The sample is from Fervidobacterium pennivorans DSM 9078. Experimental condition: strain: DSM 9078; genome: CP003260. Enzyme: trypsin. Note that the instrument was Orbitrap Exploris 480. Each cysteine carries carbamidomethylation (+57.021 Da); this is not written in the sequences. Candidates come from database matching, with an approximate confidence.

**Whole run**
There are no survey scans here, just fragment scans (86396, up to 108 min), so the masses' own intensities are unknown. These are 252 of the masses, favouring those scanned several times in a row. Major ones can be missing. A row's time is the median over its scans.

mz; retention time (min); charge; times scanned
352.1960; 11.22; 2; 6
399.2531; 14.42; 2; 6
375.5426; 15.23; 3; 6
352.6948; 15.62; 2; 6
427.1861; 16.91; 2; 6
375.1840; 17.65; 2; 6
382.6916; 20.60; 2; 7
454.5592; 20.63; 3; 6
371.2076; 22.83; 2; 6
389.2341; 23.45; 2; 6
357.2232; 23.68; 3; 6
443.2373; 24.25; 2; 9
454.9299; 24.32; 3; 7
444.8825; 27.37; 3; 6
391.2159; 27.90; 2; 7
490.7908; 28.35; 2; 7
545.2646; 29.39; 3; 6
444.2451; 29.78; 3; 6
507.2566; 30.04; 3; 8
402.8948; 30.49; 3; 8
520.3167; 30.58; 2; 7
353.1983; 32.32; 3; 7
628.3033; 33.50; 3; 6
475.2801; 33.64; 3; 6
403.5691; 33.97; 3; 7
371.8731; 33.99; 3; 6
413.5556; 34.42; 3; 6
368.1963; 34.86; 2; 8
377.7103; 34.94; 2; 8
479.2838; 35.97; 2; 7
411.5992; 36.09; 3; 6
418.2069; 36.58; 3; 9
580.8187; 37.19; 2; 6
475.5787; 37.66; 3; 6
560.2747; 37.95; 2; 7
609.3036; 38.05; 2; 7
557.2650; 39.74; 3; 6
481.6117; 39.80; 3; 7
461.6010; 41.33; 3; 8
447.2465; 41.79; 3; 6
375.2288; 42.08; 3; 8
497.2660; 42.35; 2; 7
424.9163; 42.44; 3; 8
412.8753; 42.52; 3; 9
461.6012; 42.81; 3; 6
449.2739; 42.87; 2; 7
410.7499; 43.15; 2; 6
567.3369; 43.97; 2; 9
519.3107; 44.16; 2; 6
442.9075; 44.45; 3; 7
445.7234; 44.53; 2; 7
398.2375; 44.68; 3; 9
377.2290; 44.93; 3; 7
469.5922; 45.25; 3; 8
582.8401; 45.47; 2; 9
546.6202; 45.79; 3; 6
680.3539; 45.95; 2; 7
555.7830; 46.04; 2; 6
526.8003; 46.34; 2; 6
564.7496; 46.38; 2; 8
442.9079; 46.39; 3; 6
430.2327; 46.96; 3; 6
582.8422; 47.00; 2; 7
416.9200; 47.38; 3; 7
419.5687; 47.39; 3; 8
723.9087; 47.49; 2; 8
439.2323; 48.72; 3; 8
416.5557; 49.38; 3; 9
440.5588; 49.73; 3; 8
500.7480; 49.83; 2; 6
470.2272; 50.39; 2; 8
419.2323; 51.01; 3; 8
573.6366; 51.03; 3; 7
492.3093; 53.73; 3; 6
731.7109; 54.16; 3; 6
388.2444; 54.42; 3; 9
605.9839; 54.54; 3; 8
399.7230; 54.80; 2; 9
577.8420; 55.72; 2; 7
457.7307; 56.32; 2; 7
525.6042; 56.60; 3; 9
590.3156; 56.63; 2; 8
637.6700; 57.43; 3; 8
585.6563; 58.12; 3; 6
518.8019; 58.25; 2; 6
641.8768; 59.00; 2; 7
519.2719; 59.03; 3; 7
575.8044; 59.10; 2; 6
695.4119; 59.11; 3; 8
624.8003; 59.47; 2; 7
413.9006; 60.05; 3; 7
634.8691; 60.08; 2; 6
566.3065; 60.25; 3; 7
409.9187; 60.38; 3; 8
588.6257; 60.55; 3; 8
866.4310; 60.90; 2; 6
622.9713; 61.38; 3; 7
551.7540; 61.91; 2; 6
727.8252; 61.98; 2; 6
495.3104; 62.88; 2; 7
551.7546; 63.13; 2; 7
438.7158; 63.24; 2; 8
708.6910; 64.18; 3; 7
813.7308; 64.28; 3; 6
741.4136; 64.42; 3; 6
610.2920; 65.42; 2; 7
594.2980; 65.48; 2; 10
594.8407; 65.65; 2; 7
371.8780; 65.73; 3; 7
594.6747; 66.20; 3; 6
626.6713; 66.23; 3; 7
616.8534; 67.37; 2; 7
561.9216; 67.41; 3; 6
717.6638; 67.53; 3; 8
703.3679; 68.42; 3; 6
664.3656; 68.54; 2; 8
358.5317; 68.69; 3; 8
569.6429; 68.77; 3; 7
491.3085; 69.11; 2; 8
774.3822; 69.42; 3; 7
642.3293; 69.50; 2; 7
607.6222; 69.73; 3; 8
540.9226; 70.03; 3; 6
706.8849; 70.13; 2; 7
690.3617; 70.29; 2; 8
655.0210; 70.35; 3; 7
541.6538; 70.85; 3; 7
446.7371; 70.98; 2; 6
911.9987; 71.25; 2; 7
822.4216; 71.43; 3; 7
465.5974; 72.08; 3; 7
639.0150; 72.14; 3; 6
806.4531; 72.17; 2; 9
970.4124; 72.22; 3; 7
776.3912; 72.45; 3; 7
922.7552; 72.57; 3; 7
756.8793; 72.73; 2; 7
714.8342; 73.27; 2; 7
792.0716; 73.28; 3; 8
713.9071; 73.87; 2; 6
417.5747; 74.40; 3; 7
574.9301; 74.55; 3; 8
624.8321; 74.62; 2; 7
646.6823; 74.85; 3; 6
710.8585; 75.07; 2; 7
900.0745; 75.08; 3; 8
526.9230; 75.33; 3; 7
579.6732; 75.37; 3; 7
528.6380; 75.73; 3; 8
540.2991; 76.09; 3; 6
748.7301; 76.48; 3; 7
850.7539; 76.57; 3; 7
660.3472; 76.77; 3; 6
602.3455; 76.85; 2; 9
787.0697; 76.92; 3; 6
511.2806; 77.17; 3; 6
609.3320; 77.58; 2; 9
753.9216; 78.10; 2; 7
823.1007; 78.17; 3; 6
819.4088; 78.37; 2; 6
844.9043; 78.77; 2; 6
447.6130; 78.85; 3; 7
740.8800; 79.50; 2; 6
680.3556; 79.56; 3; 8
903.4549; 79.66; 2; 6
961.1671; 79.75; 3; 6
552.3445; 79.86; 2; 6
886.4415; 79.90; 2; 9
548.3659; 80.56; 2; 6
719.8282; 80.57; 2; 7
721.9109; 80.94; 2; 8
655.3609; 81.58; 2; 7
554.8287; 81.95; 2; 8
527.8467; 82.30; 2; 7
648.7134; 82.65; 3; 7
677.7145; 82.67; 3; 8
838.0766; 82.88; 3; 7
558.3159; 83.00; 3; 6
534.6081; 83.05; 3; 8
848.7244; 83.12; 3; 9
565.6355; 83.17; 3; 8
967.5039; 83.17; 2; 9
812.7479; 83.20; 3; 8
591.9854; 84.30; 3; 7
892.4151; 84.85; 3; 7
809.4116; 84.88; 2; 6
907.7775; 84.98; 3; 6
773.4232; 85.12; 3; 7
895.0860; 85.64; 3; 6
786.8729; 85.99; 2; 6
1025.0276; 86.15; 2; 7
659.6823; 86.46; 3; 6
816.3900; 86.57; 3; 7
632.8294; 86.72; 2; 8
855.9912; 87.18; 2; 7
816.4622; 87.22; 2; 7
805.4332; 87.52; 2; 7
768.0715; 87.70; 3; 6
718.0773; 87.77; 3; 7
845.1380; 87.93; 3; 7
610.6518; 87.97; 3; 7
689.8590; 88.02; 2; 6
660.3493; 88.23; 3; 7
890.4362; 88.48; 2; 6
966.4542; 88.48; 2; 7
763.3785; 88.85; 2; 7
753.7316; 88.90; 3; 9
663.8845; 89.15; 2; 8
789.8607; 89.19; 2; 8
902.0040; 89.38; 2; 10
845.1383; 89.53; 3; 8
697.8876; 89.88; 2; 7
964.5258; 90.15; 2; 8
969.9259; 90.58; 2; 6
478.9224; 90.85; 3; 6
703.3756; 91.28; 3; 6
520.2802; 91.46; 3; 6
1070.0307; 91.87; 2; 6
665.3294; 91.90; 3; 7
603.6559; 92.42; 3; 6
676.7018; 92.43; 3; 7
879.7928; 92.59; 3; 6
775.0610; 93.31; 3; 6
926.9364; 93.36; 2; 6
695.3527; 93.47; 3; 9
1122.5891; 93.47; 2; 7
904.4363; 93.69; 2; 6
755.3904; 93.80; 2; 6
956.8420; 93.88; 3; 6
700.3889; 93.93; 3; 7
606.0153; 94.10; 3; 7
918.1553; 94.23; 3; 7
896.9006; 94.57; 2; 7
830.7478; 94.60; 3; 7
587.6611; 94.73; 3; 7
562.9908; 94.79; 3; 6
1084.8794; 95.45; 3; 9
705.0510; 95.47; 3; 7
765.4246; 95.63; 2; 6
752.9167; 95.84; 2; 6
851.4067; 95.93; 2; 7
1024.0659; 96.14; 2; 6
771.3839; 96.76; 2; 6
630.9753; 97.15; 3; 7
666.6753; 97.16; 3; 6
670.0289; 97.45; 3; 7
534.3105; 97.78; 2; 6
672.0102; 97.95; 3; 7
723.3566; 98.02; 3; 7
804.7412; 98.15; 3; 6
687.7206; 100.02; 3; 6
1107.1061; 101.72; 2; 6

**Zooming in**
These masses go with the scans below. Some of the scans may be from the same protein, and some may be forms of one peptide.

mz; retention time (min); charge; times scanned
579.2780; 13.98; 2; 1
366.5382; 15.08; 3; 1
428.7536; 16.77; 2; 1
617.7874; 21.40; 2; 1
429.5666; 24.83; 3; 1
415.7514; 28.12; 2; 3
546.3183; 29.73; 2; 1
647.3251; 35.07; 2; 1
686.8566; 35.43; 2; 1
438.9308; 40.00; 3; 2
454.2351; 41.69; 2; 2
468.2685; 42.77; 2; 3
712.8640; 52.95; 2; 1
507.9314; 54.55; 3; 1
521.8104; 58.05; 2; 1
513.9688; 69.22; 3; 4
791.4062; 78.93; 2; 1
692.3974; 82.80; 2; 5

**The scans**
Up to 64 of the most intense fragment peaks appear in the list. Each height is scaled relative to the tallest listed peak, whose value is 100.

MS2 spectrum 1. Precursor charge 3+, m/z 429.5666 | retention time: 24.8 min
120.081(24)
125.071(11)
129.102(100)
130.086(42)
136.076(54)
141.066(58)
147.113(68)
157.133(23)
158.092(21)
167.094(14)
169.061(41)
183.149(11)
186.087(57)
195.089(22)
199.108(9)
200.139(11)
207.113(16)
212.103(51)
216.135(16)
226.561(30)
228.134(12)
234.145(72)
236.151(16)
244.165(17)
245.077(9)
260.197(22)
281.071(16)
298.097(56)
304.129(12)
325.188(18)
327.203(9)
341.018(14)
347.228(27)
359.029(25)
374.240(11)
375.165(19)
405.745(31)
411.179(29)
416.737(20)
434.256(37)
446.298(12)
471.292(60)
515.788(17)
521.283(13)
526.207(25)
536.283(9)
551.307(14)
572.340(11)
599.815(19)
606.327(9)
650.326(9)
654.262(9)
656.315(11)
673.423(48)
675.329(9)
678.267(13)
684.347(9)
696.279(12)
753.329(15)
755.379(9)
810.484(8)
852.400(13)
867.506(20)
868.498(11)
Best match: ANAYGHGAVVLSK (99%)
From: Alanine racemase (Ferpe_1270, H9UCV7)
Labelled peaks:
ion	m/z
y1-H2O	129.10
y2	234.15
y1	147.11
b2	186.09
imm Y	136.08
y7	673.42
y1-NH3	130.09
b2-NH3	169.06
y9++	434.26
y8++	405.75
y3	347.23
a2	158.09
y9	867.51
y12-NH3++	599.82
y10++	515.79
y2-H2O	216.14
y11++	551.31
internal-GAV	228.13
y4	446.30
b7-NH3	654.26
internal-GAVV	327.20
y8	810.48
Apparently also in the isolation window: CHIDTSTPNLK [z=3] - y2 260.20, b2 298.10, y3 374.24, b3 411.18, y4 471.29, b4 526.21, y5 572.34

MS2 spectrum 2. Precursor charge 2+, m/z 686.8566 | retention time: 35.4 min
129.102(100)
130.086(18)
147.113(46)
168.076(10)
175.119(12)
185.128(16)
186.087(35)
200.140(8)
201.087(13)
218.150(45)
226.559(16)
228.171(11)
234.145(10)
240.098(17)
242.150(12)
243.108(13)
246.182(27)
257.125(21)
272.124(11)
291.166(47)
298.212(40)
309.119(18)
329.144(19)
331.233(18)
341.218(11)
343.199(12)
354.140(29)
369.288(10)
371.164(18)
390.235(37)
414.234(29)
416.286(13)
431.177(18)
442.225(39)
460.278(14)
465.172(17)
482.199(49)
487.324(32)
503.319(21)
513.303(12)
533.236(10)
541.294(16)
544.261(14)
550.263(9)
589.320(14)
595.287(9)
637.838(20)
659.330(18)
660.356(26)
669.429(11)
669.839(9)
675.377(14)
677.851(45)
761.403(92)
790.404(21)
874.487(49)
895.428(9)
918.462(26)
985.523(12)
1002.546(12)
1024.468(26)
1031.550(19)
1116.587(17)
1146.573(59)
Best match: QGANQITAEEIAK (99%)
From: Alanine racemase (Ferpe_1270, H9UCV7)
Labelled peaks:
ion	m/z
y1-H2O	129.10
y7	761.40
b5-NH3	482.20
y8	874.49
y1	147.11
parent-H2O++	677.85
y2	218.15
b2	186.09
internal-QITA	414.23
b4-NH3	354.14
y6	660.36
b10-H2O	1024.47
b3	257.13
y3	331.23
internal-TAEE	431.18
y1-NH3	130.09
b4	371.16
b3-NH3	240.10
y10	1116.59
internal-IA	185.13
y5	589.32
y4	460.28
internal-NQ	243.11
internal-AE	201.09
internal-QI	242.15
y9-NH3	985.52
y9	1002.55
internal-QIT	343.20
b2-H2O	168.08
b9-H2O	895.43
b6-NH3	595.29
y2-H2O	200.14

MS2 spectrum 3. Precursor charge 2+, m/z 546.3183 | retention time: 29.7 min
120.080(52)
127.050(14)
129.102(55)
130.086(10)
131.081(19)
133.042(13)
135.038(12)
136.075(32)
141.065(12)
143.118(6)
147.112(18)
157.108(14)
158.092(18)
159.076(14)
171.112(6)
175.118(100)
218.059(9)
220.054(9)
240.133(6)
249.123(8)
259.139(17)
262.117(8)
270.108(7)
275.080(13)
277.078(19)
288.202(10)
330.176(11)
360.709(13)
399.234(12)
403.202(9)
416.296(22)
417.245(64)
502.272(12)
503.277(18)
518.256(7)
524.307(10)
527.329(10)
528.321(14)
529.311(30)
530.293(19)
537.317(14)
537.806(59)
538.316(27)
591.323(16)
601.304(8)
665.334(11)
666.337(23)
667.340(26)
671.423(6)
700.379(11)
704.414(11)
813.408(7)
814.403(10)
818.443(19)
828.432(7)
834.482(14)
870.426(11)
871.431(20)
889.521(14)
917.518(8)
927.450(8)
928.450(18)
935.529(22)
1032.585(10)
Best match: RTYAVINVR (99%)
From: Alanine racemase (Ferpe_1270, H9UCV7)
Labelled peaks:
ion	m/z
y1	175.12
parent-NH3++	537.81
imm Y	136.08
y8	935.53
b7	818.44
y1-NH3	158.09
b5	591.32
y7	834.48
y1-H2O	157.11
a8	889.52
parent-H2O++	537.32
b6	704.41
b8	917.52
y6	671.42

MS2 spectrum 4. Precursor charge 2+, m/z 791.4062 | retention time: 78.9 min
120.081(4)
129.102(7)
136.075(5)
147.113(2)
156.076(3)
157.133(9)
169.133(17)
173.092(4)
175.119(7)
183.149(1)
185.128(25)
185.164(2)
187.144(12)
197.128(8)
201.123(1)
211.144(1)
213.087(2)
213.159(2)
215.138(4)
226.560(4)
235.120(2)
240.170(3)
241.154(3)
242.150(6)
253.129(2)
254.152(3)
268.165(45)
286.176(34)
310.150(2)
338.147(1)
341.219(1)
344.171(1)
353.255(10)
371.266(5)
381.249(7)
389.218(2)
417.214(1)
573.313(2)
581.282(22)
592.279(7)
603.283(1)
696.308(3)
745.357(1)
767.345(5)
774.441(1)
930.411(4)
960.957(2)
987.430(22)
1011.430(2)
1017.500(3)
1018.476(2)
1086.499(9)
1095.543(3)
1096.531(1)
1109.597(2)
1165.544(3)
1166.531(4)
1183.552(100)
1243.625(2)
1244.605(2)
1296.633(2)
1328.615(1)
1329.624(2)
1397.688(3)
Best match: IATIPVGYADGYWR (99%)
From: Alanine racemase (Ferpe_1270, H9UCV7)
Labelled peaks:
ion	m/z
y10	1183.55
b3-H2O	268.17
b3	286.18
b2	185.13
y8	987.43
y4	581.28
internal-PV-CO	169.13
internal-TI-CO	187.14
a2	157.13
y9	1086.50
internal-PV	197.13
y1	175.12
y10++	592.28
b4-H2O	381.25
y6	767.35
imm Y	136.08
y10-NH3	1166.53
y7	930.41
internal-TI	215.14
internal-AT	173.09
y12	1397.69
internal-PVG	254.15
y10-H2O	1165.54
y5	696.31
y11	1296.63
internal-IP	211.14
y2-NH3	344.17
internal-PVGY	417.21
internal-IP-CO	183.15

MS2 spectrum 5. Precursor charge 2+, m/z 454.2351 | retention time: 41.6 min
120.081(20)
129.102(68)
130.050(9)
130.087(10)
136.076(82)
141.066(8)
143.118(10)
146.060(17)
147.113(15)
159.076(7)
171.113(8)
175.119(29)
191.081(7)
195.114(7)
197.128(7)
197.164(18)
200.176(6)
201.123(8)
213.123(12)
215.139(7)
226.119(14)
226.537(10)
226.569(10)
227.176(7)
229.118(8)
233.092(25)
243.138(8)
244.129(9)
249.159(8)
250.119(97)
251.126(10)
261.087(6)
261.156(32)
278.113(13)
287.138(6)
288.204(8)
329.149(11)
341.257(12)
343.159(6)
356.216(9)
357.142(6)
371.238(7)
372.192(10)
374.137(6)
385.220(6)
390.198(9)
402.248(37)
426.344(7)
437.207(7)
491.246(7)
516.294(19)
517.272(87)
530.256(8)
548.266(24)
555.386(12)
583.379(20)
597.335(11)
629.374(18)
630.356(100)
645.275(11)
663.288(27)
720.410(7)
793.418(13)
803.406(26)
Best match: NYIDNLR (99%)
From: Alanine racemase (Ferpe_1270, H9UCV7)
Labelled peaks:
ion	m/z
y5	630.36
a2	250.12
y4	517.27
imm Y	136.08
y3	402.25
y1	175.12
b2	278.11
y6	793.42
y2	288.20
internal-ID	229.12
internal-ID-CO	201.12
b2-NH3	261.09
internal-IDN	343.16
y3-NH3	385.22

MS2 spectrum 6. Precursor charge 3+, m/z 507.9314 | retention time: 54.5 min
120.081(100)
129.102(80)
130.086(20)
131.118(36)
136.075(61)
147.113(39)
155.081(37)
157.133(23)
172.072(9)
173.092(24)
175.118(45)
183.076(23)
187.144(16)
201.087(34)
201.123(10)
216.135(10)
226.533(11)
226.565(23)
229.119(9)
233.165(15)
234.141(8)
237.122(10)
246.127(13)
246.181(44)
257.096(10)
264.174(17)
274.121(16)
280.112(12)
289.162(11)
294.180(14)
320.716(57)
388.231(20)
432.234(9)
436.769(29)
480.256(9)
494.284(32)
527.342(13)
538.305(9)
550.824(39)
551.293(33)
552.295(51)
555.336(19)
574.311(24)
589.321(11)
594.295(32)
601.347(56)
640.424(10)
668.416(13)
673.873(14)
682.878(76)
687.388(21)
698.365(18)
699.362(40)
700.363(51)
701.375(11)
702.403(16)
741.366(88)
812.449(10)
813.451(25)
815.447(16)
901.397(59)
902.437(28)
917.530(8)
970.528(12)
Best match: QAEEFSKLDLDVK (90%)
From: Alanine racemase (Ferpe_1270, H9UCV7)
Labelled peaks:
ion	m/z
imm F	120.08
y1-H2O	129.10
y2	246.18
y1	147.11
b2-NH3	183.08
y1-NH3	130.09
y6	702.40
y5	589.32
y8	917.53
Apparently also in the isolation window: ICFNSAFR [z=2] - y1 175.12, b2 274.12, y4 480.26, y5 594.30, y6 741.37, y7 901.40

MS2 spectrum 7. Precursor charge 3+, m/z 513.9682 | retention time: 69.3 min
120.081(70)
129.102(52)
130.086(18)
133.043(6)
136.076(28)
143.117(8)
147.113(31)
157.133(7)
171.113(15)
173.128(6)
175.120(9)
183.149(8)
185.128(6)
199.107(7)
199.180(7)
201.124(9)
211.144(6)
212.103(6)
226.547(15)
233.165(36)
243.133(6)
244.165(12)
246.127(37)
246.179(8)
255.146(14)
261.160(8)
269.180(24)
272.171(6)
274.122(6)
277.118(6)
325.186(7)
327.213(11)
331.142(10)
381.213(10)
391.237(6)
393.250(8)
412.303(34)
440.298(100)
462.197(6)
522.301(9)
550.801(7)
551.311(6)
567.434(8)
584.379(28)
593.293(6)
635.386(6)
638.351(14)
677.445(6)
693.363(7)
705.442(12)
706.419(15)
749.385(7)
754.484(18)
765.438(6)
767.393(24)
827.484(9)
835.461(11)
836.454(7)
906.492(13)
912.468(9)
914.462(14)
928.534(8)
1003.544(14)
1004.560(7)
Best match: RLGIPPAEAIEFVK (99%)
From: Alanine racemase (Ferpe_1270, H9UCV7)
Labelled peaks:
ion	m/z
b4	440.30
imm F	120.08
y1-H2O	129.10
a4	412.30
y1	147.11
b5++	269.18
y1-NH3	130.09
y6	706.42
y9	1003.54
y8	906.49
b7	705.44
y7	835.46
b3	327.21
y4	522.30
y2	246.18
y3	393.25
y10++	550.80
y5	635.39
a7	677.45

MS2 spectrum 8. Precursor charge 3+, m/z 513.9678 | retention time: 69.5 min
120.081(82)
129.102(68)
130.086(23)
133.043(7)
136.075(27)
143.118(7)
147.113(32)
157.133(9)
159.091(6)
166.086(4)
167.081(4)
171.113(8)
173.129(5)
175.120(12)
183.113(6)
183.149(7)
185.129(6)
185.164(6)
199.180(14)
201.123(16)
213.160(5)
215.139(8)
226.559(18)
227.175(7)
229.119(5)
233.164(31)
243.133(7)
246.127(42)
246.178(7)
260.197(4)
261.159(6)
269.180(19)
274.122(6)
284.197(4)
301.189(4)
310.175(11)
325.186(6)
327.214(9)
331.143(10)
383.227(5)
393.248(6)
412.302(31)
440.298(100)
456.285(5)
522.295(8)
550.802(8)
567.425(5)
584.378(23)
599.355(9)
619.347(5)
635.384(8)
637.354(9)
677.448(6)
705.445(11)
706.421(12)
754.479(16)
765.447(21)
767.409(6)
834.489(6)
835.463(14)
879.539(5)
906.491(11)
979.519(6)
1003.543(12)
Same precursor as scan 7 and at about the same time. The peaks in common include that scan's y3, y4, y5, y6, y7, y8, y9 and y10++.
Best match: RLGIPPAEAIEFVK (99%)
From: Alanine racemase (Ferpe_1270, H9UCV7)
Labelled peaks:
ion	m/z
b4	440.30
imm F	120.08
y1-H2O	129.10
y1	147.11
a4	412.30
y1-NH3	130.09
b5++	269.18
y7	835.46
y9	1003.54
y6	706.42
y8	906.49
b7	705.45
b3	327.21
internal-AI-CO	157.13
y4	522.30
internal-IE-CO	215.14
y5	635.38
internal-LG	171.11
y10++	550.80
internal-IE	243.13
y2	246.18
internal-LG-CO	143.12
b8	834.49
internal-AI	185.13
y3	393.25
a7	677.45
internal-LGI	284.20

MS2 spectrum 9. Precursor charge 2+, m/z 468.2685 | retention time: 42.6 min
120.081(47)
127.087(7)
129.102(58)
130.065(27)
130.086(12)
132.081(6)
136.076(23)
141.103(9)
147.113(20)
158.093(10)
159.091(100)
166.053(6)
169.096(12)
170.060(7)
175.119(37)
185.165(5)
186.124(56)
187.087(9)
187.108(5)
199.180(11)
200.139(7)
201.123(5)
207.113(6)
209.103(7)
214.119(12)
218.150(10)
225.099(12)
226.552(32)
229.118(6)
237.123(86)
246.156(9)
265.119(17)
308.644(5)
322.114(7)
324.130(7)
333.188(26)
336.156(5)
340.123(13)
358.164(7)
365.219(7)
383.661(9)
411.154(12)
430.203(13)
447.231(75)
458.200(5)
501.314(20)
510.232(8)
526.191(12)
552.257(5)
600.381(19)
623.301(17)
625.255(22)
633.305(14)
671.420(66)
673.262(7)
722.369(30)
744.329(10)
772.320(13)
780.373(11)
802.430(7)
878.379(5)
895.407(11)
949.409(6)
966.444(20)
Best match: TYAVINVR (98%)
From: Alanine racemase (Ferpe_1270, H9UCV7)
Labelled peaks:
ion	m/z
a2	237.12
y6	671.42
y1	175.12
imm Y	136.08
y4	501.31
y5	600.38
b2	265.12
y1-NH3	158.09
b3	336.16

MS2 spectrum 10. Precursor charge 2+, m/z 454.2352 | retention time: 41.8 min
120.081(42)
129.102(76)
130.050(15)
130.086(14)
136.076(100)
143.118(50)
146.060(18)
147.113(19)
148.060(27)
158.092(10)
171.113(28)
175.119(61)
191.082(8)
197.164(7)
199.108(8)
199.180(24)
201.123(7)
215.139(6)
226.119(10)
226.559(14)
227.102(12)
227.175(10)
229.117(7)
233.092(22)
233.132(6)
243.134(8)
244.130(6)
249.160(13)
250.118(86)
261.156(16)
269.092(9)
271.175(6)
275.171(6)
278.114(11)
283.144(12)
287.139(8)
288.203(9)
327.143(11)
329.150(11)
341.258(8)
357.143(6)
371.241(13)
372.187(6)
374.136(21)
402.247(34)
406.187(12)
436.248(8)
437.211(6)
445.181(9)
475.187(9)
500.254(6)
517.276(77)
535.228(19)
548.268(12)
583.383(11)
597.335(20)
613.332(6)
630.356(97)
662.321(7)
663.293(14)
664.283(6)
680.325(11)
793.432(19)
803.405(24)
The same precursor as scan 5 and at about the same time. The peaks in common include scan 5's b2, y1, y2, y3, y4 and y5.
Best match: NYIDNLR (99%)
From: Alanine racemase (Ferpe_1270, H9UCV7)
Labelled peaks:
ion	m/z
imm Y	136.08
y5	630.36
a2	250.12
y4	517.28
y1	175.12
y3	402.25
b2	278.11
y1-NH3	158.09
y2	288.20
internal-ID	229.12
internal-ID-CO	201.12
y2-NH3	271.18
y5-NH3	613.33

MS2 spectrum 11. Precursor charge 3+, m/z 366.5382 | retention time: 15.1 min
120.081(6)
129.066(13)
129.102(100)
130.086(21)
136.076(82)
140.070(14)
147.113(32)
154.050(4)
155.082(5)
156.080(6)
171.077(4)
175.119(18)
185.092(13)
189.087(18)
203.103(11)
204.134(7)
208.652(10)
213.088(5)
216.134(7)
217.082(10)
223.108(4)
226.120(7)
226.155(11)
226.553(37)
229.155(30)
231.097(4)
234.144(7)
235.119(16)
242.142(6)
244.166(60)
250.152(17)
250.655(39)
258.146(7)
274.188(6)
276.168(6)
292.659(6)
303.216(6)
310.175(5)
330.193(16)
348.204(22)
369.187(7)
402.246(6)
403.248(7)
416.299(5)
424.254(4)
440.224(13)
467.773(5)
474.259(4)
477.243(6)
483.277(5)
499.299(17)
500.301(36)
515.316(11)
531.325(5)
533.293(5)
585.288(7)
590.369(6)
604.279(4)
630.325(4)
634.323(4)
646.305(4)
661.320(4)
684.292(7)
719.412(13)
Best match: YSKEAFKPK (99%)
From: Alanine racemase (Ferpe_1270, H9UCV7)
Labelled peaks:
ion	m/z
y1-H2O	129.10
imm Y	136.08
y2	244.17
y1	147.11
y1-NH3	130.09
y6	719.41
y2-H2O	226.16
y5	590.37
imm F	120.08
y8++	467.77
a2	223.11
y7++	424.25

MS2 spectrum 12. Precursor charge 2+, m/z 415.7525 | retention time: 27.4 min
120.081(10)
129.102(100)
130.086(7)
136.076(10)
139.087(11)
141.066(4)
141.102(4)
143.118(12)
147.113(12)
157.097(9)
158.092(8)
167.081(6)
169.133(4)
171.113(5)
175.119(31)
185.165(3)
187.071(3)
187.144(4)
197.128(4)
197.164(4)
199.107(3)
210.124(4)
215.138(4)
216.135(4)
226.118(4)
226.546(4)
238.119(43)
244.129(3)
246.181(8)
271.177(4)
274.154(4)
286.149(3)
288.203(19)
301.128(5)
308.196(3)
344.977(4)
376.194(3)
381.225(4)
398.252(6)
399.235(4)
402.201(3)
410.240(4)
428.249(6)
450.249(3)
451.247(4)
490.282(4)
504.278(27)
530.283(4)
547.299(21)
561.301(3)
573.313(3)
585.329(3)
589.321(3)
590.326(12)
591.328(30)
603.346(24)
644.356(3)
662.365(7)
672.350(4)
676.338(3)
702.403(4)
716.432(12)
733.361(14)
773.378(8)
Best match: KVIDEVK (55%)
Labelled peaks:
ion	m/z
y1-H2O	129.10
y1	147.11
y2	246.18
y1-NH3	130.09
y6	702.40
b5	585.33

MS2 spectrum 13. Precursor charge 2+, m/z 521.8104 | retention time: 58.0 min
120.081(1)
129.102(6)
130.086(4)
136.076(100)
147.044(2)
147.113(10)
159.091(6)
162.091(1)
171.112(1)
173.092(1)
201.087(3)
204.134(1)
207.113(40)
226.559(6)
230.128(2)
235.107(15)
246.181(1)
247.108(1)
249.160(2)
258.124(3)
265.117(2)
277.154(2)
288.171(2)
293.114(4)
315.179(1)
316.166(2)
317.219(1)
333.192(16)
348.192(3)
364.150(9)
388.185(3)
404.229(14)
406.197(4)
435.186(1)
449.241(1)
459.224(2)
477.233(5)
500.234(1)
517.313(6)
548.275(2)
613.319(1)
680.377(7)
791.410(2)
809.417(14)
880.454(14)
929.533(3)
Best match: IGDEVVLIGK (90%)
From: Alanine racemase (Ferpe_1270, H9UCV7)
Labelled peaks:
ion	m/z
y1	147.11
y1-H2O	129.10
y1-NH3	130.09
y9	929.53
y2	204.13
b2	171.11
b6	613.32
y3	317.22
Apparently also in the isolation window: YAEYIAWK [z=2] - b2 235.11, y2 333.19, b3 364.15, y3 404.23, y4 517.31, y5 680.38, y6 809.42, y7 880.45

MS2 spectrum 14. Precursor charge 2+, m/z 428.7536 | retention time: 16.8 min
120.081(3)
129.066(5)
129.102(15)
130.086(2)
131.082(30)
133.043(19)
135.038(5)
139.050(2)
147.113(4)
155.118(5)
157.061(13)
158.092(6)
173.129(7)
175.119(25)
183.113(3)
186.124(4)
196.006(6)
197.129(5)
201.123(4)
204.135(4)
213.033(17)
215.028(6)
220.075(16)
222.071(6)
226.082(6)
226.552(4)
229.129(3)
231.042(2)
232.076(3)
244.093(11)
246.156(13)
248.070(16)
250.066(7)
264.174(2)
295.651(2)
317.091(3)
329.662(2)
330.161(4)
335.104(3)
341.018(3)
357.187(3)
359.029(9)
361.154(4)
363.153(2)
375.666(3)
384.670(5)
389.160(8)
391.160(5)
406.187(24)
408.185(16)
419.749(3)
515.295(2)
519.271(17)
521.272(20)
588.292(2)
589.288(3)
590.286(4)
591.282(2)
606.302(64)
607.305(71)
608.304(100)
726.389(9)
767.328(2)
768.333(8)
Best match: ISERVPR (70%)
From: Alanine racemase (Ferpe_1270, H9UCV7), if the peptide is right
Labelled peaks:
ion	m/z
y1	175.12
y6-NH3	726.39
a2	173.13
y1-NH3	158.09
b2	201.12
b3	330.16
b2-H2O	183.11
parent-H2O++	419.75
y4++	264.17
Apparently also in the isolation window: SCSLCAR [z=2] - y2 246.16, b2 248.07, b3 335.10, y3 406.19, y4 519.27, y5 606.30

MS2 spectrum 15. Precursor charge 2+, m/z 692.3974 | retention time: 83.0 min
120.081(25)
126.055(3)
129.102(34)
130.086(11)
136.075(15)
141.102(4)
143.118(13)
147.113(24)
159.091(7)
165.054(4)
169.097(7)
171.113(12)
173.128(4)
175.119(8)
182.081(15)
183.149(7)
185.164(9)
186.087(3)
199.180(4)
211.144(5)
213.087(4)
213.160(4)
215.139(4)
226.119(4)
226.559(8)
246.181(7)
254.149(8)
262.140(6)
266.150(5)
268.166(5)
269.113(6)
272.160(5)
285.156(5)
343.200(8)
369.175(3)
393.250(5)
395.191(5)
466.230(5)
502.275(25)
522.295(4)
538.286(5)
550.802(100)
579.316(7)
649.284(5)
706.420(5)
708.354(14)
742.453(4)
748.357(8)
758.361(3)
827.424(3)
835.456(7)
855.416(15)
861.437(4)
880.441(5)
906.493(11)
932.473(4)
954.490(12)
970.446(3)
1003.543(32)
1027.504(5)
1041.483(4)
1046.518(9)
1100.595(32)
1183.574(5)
Compared with scan 8, the neutral mass is about 156.10 Da lighter. The peaks in common include scan 8's y1, y2, y3, y4, y7, y8, y9 and y10++. Moved by the same mass: scan 8's b3 to 171.11 (b2 here).
Best match: LGIPPAEAIEFVK (99%)
From: Alanine racemase (Ferpe_1270, H9UCV7)
Labelled peaks:
ion	m/z
y10++	550.80
y1-H2O	129.10
y9	1003.54
y10	1100.60
imm F	120.08
y9++	502.28
y1	147.11
a2	143.12
b2	171.11
y1-NH3	130.09
y8	906.49
internal-PPAEAI	579.32
internal-IP-CO	183.15
y2	246.18
y7	835.46
internal-PA	169.10
internal-IP	211.14
internal-PPA	266.15
internal-GIP	268.17
internal-PPAE	395.19
y3	393.25
internal-PPAEA	466.23
y4	522.30
internal-PA-CO	141.10
internal-PAEA	369.18

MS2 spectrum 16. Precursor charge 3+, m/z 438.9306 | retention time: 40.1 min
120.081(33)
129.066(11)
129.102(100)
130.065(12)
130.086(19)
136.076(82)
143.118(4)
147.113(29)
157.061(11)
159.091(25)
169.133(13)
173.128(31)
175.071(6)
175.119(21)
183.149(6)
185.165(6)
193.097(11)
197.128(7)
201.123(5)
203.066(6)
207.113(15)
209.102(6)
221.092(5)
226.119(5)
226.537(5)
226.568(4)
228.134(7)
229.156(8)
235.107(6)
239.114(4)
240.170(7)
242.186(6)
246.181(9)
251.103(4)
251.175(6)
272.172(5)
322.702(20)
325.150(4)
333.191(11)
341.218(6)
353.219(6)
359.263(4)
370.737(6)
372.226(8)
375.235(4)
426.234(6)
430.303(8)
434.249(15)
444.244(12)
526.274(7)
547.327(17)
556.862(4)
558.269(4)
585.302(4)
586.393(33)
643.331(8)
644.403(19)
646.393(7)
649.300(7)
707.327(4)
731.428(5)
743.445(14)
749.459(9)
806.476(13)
Best match: SDKLKPVLTWK (99%)
From: Alanine racemase (Ferpe_1270, H9UCV7)
Labelled peaks:
ion	m/z
y1-H2O	129.10
y1	147.11
imm W	159.09
y1-NH3	130.09
y4	547.33
y6	743.45
b4	444.24
y2	333.19
y6++	372.23
y5	646.39
b4-H2O	426.23
a2	175.07
b2	203.07
y9++	556.86
Apparently also in the isolation window: AGYGVAIVK [z=2] - b2 129.07, y2 246.18, y3 359.26, y4 430.30, y6 586.39, y7 749.46, y8 806.48

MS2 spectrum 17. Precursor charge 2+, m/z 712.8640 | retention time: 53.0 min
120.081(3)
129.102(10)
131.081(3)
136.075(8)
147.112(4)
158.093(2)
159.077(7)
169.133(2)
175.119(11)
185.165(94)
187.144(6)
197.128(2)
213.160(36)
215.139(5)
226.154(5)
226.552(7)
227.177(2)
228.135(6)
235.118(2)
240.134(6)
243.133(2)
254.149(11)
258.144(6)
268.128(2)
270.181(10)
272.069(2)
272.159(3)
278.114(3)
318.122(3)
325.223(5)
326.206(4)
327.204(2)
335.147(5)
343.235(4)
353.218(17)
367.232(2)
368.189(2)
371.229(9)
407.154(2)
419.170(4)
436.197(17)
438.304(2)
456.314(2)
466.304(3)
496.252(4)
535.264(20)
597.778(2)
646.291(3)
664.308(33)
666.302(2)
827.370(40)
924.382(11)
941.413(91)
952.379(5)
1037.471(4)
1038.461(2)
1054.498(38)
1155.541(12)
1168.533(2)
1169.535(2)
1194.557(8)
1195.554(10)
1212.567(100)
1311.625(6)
Best match: LVGTINYEVTCR (99%)
From: Alanine racemase (Ferpe_1270, H9UCV7)
Labelled peaks:
ion	m/z
y10	1212.57
a2	185.17
y7	941.41
y6	827.37
y8	1054.50
b2	213.16
y5	664.31
y4	535.26
y3	436.20
b4-H2O	353.22
y9	1155.54
internal-GTI-H2O	254.15
y1	175.12
y7-NH3	924.38
y10-H2O 13C	1195.55
b3	270.18
b4	371.23
y10-H2O	1194.56
imm Y	136.08
internal-GT	159.08
internal-VGT-H2O	240.13
internal-VGT	258.14
internal-TI-CO	187.14
internal-IN	228.14
y11	1311.63
y2	335.15
internal-TI	215.14
y3-NH3	419.17
a4	343.24
y8-NH3	1037.47
internal-NY	278.11
internal-GT-CO	131.08
b5-H2O	466.30
y5-H2O	646.29
internal-GTI	272.16
y2-NH3	318.12
internal-NYE	407.15
y1-NH3	158.09
internal-TI-H2O	197.13
y10-H2O++	597.78

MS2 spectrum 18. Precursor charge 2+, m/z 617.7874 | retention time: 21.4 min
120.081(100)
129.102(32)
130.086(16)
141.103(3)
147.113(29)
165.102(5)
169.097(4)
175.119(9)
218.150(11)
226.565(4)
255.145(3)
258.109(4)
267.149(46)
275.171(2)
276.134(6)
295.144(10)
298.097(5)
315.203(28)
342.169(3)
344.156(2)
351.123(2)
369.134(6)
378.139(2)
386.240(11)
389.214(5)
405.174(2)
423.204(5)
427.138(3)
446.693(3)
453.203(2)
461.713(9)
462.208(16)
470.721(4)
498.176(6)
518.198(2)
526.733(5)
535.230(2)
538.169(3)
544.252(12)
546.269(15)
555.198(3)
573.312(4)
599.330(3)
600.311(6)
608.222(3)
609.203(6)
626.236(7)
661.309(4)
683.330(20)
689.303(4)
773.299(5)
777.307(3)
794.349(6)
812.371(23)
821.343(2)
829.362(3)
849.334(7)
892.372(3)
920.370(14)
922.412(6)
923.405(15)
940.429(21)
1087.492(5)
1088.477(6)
Best match: FFQEHCAPAK (99%)
From: Alanine racemase (Ferpe_1270, H9UCV7)
Labelled peaks:
ion	m/z
imm F	120.08
a2	267.15
y1-H2O	129.10
y1	147.11
y3	315.20
y7	812.37
y8	940.43
y6	683.33
y8-NH3++	462.21
y1-NH3	130.09
y8-NH3	923.41
y5	546.27
b7	920.37
y9++	544.25
y2	218.15
y4	386.24
b2	295.14
y8-H2O++	461.71
b6	849.33
y8-H2O	922.41
internal-HCA	369.13
internal-FQ	276.13
internal-EHCA	498.18
y9	1087.49
internal-HC	298.10
b3	423.20
internal-QE	258.11
a5	661.31
b5	689.30
y8++	470.72
internal-AP	169.10
a7	892.37
internal-AP-CO	141.10
internal-EHC	427.14
y6++	342.17
internal-QEHC	555.20
internal-FQE	405.17
a6	821.34

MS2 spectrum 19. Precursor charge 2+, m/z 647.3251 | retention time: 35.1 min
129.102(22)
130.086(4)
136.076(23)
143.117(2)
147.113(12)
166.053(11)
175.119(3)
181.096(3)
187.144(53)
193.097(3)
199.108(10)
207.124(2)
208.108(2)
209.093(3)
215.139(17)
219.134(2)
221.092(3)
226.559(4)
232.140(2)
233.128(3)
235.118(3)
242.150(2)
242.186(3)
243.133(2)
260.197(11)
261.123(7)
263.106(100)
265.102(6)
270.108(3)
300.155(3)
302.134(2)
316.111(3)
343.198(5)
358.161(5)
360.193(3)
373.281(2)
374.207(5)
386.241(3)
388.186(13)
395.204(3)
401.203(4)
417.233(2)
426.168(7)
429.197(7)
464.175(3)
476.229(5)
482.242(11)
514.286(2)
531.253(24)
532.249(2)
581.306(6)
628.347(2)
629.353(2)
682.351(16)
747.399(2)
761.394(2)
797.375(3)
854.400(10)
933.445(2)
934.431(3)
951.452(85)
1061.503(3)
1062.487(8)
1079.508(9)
Best match: TIQPGDTVSYGR (99%)
From: Alanine racemase (Ferpe_1270, H9UCV7)
Labelled peaks:
ion	m/z
y9	951.45
a2	187.14
y10-H2O++	531.25
imm Y	136.08
b2	215.14
y6	682.35
y8	854.40
y10	1079.51
y10-NH3	1062.49
y5	581.31
b3	343.20
y9++	476.23
y1	175.12
y9-NH3	934.43
internal-YG	221.09
y3	395.20
internal-PGD	270.11
internal-YG-CO	193.10
y7	797.38
y10-H2O	1061.50
y2	232.14
y9-H2O	933.45
internal-IQ	242.15

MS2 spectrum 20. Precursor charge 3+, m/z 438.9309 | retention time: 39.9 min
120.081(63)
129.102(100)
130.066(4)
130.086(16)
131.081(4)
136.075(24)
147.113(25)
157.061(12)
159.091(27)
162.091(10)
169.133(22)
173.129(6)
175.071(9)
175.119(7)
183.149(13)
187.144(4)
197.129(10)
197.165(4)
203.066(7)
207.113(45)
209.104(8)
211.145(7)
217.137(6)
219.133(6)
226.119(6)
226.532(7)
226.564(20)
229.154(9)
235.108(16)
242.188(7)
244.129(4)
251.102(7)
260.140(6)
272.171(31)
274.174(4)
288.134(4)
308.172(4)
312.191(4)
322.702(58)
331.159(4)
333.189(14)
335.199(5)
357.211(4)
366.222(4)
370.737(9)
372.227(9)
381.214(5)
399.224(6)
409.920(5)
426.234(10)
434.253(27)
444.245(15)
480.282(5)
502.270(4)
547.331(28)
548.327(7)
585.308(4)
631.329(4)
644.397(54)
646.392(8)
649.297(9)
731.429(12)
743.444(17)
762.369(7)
The same precursor as scan 16 and at about the same time. Shared peaks include that scan's b2, b4, y1, y2, y4, y5, y6 and y6++.
Best match: SDKLKPVLTWK (99%)
From: Alanine racemase (Ferpe_1270, H9UCV7)
Labelled peaks:
ion	m/z
y1-H2O	129.10
y4	547.33
imm W	159.09
y1	147.11
y6	743.44
y1-NH3	130.09
b4	444.25
y2	333.19
b4-H2O	426.23
a2	175.07
y6++	372.23
y5	646.39
b2	203.07
b6++	335.20
y10+++	409.92
b3	331.16
internal-DKL	357.21

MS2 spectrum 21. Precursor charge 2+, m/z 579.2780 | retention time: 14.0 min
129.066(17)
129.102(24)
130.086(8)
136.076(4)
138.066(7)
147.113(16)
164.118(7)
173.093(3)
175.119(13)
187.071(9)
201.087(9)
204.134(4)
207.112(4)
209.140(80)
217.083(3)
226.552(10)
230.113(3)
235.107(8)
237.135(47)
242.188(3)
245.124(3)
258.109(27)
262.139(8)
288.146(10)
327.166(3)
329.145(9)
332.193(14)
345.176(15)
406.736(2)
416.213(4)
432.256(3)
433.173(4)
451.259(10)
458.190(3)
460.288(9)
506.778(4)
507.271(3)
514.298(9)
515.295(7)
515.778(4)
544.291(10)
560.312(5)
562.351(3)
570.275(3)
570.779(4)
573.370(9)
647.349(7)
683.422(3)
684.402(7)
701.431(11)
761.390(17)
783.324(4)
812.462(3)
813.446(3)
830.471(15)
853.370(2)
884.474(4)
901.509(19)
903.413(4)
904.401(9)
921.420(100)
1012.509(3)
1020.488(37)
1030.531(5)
Best match: HVCNSGAGISR (99%)
From: Alanine racemase (Ferpe_1270, H9UCV7)
Labelled peaks:
ion	m/z
y9	921.42
a2	209.14
b2	237.14
y10	1020.49
y8	761.39
internal-GA	129.07
y1	175.12
y9-NH3	904.40
y7	647.35
y6	560.31
b8	783.32
y9-H2O	903.41
parent-H2O++	570.28
y4	432.26
y2-NH3	245.12

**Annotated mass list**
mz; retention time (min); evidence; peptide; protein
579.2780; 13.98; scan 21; HVCNSGAGISR; Alanine racemase (H9UCV7)
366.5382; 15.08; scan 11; YSKEAFKPK; Alanine racemase (H9UCV7)
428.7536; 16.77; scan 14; ISERVPR (uncertain); Alanine racemase (H9UCV7), if the peptide is right
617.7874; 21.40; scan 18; FFQEHCAPAK; Alanine racemase (H9UCV7)
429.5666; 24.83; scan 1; ANAYGHGAVVLSK; Alanine racemase (H9UCV7)
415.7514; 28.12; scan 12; KVIDEVK (uncertain); -
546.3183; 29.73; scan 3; RTYAVINVR; Alanine racemase (H9UCV7)
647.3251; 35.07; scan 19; TIQPGDTVSYGR; Alanine racemase (H9UCV7)
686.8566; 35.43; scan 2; QGANQITAEEIAK; Alanine racemase (H9UCV7)
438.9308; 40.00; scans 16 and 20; SDKLKPVLTWK; Alanine racemase (H9UCV7)
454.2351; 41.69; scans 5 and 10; NYIDNLR; Alanine racemase (H9UCV7)
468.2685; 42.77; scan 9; TYAVINVR; Alanine racemase (H9UCV7)
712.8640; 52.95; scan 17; LVGTINYEVTCR; Alanine racemase (H9UCV7)
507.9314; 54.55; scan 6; QAEEFSKLDLDVK; Alanine racemase (H9UCV7)
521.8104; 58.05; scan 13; IGDEVVLIGK; Alanine racemase (H9UCV7)
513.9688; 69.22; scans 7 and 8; RLGIPPAEAIEFVK; Alanine racemase (H9UCV7)
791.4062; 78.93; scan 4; IATIPVGYADGYWR; Alanine racemase (H9UCV7)
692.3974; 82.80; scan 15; LGIPPAEAIEFVK; Alanine racemase (H9UCV7)

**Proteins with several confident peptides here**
- Scans 1, 2, 3, 4, 5, 6, 7, 8, 9, 10, 11, 13, 15, 16, 17, 18, 19, 20 and 21: 16 peptides of Alanine racemase (Ferpe_1270, H9UCV7). These scans cover residues 5-30, 37-49, 111-119, 130-143, 176-188, 191-201, 226-236, 244-255, 265-278 and 316-350 of its 364 residues. Scan 14 may belong here too.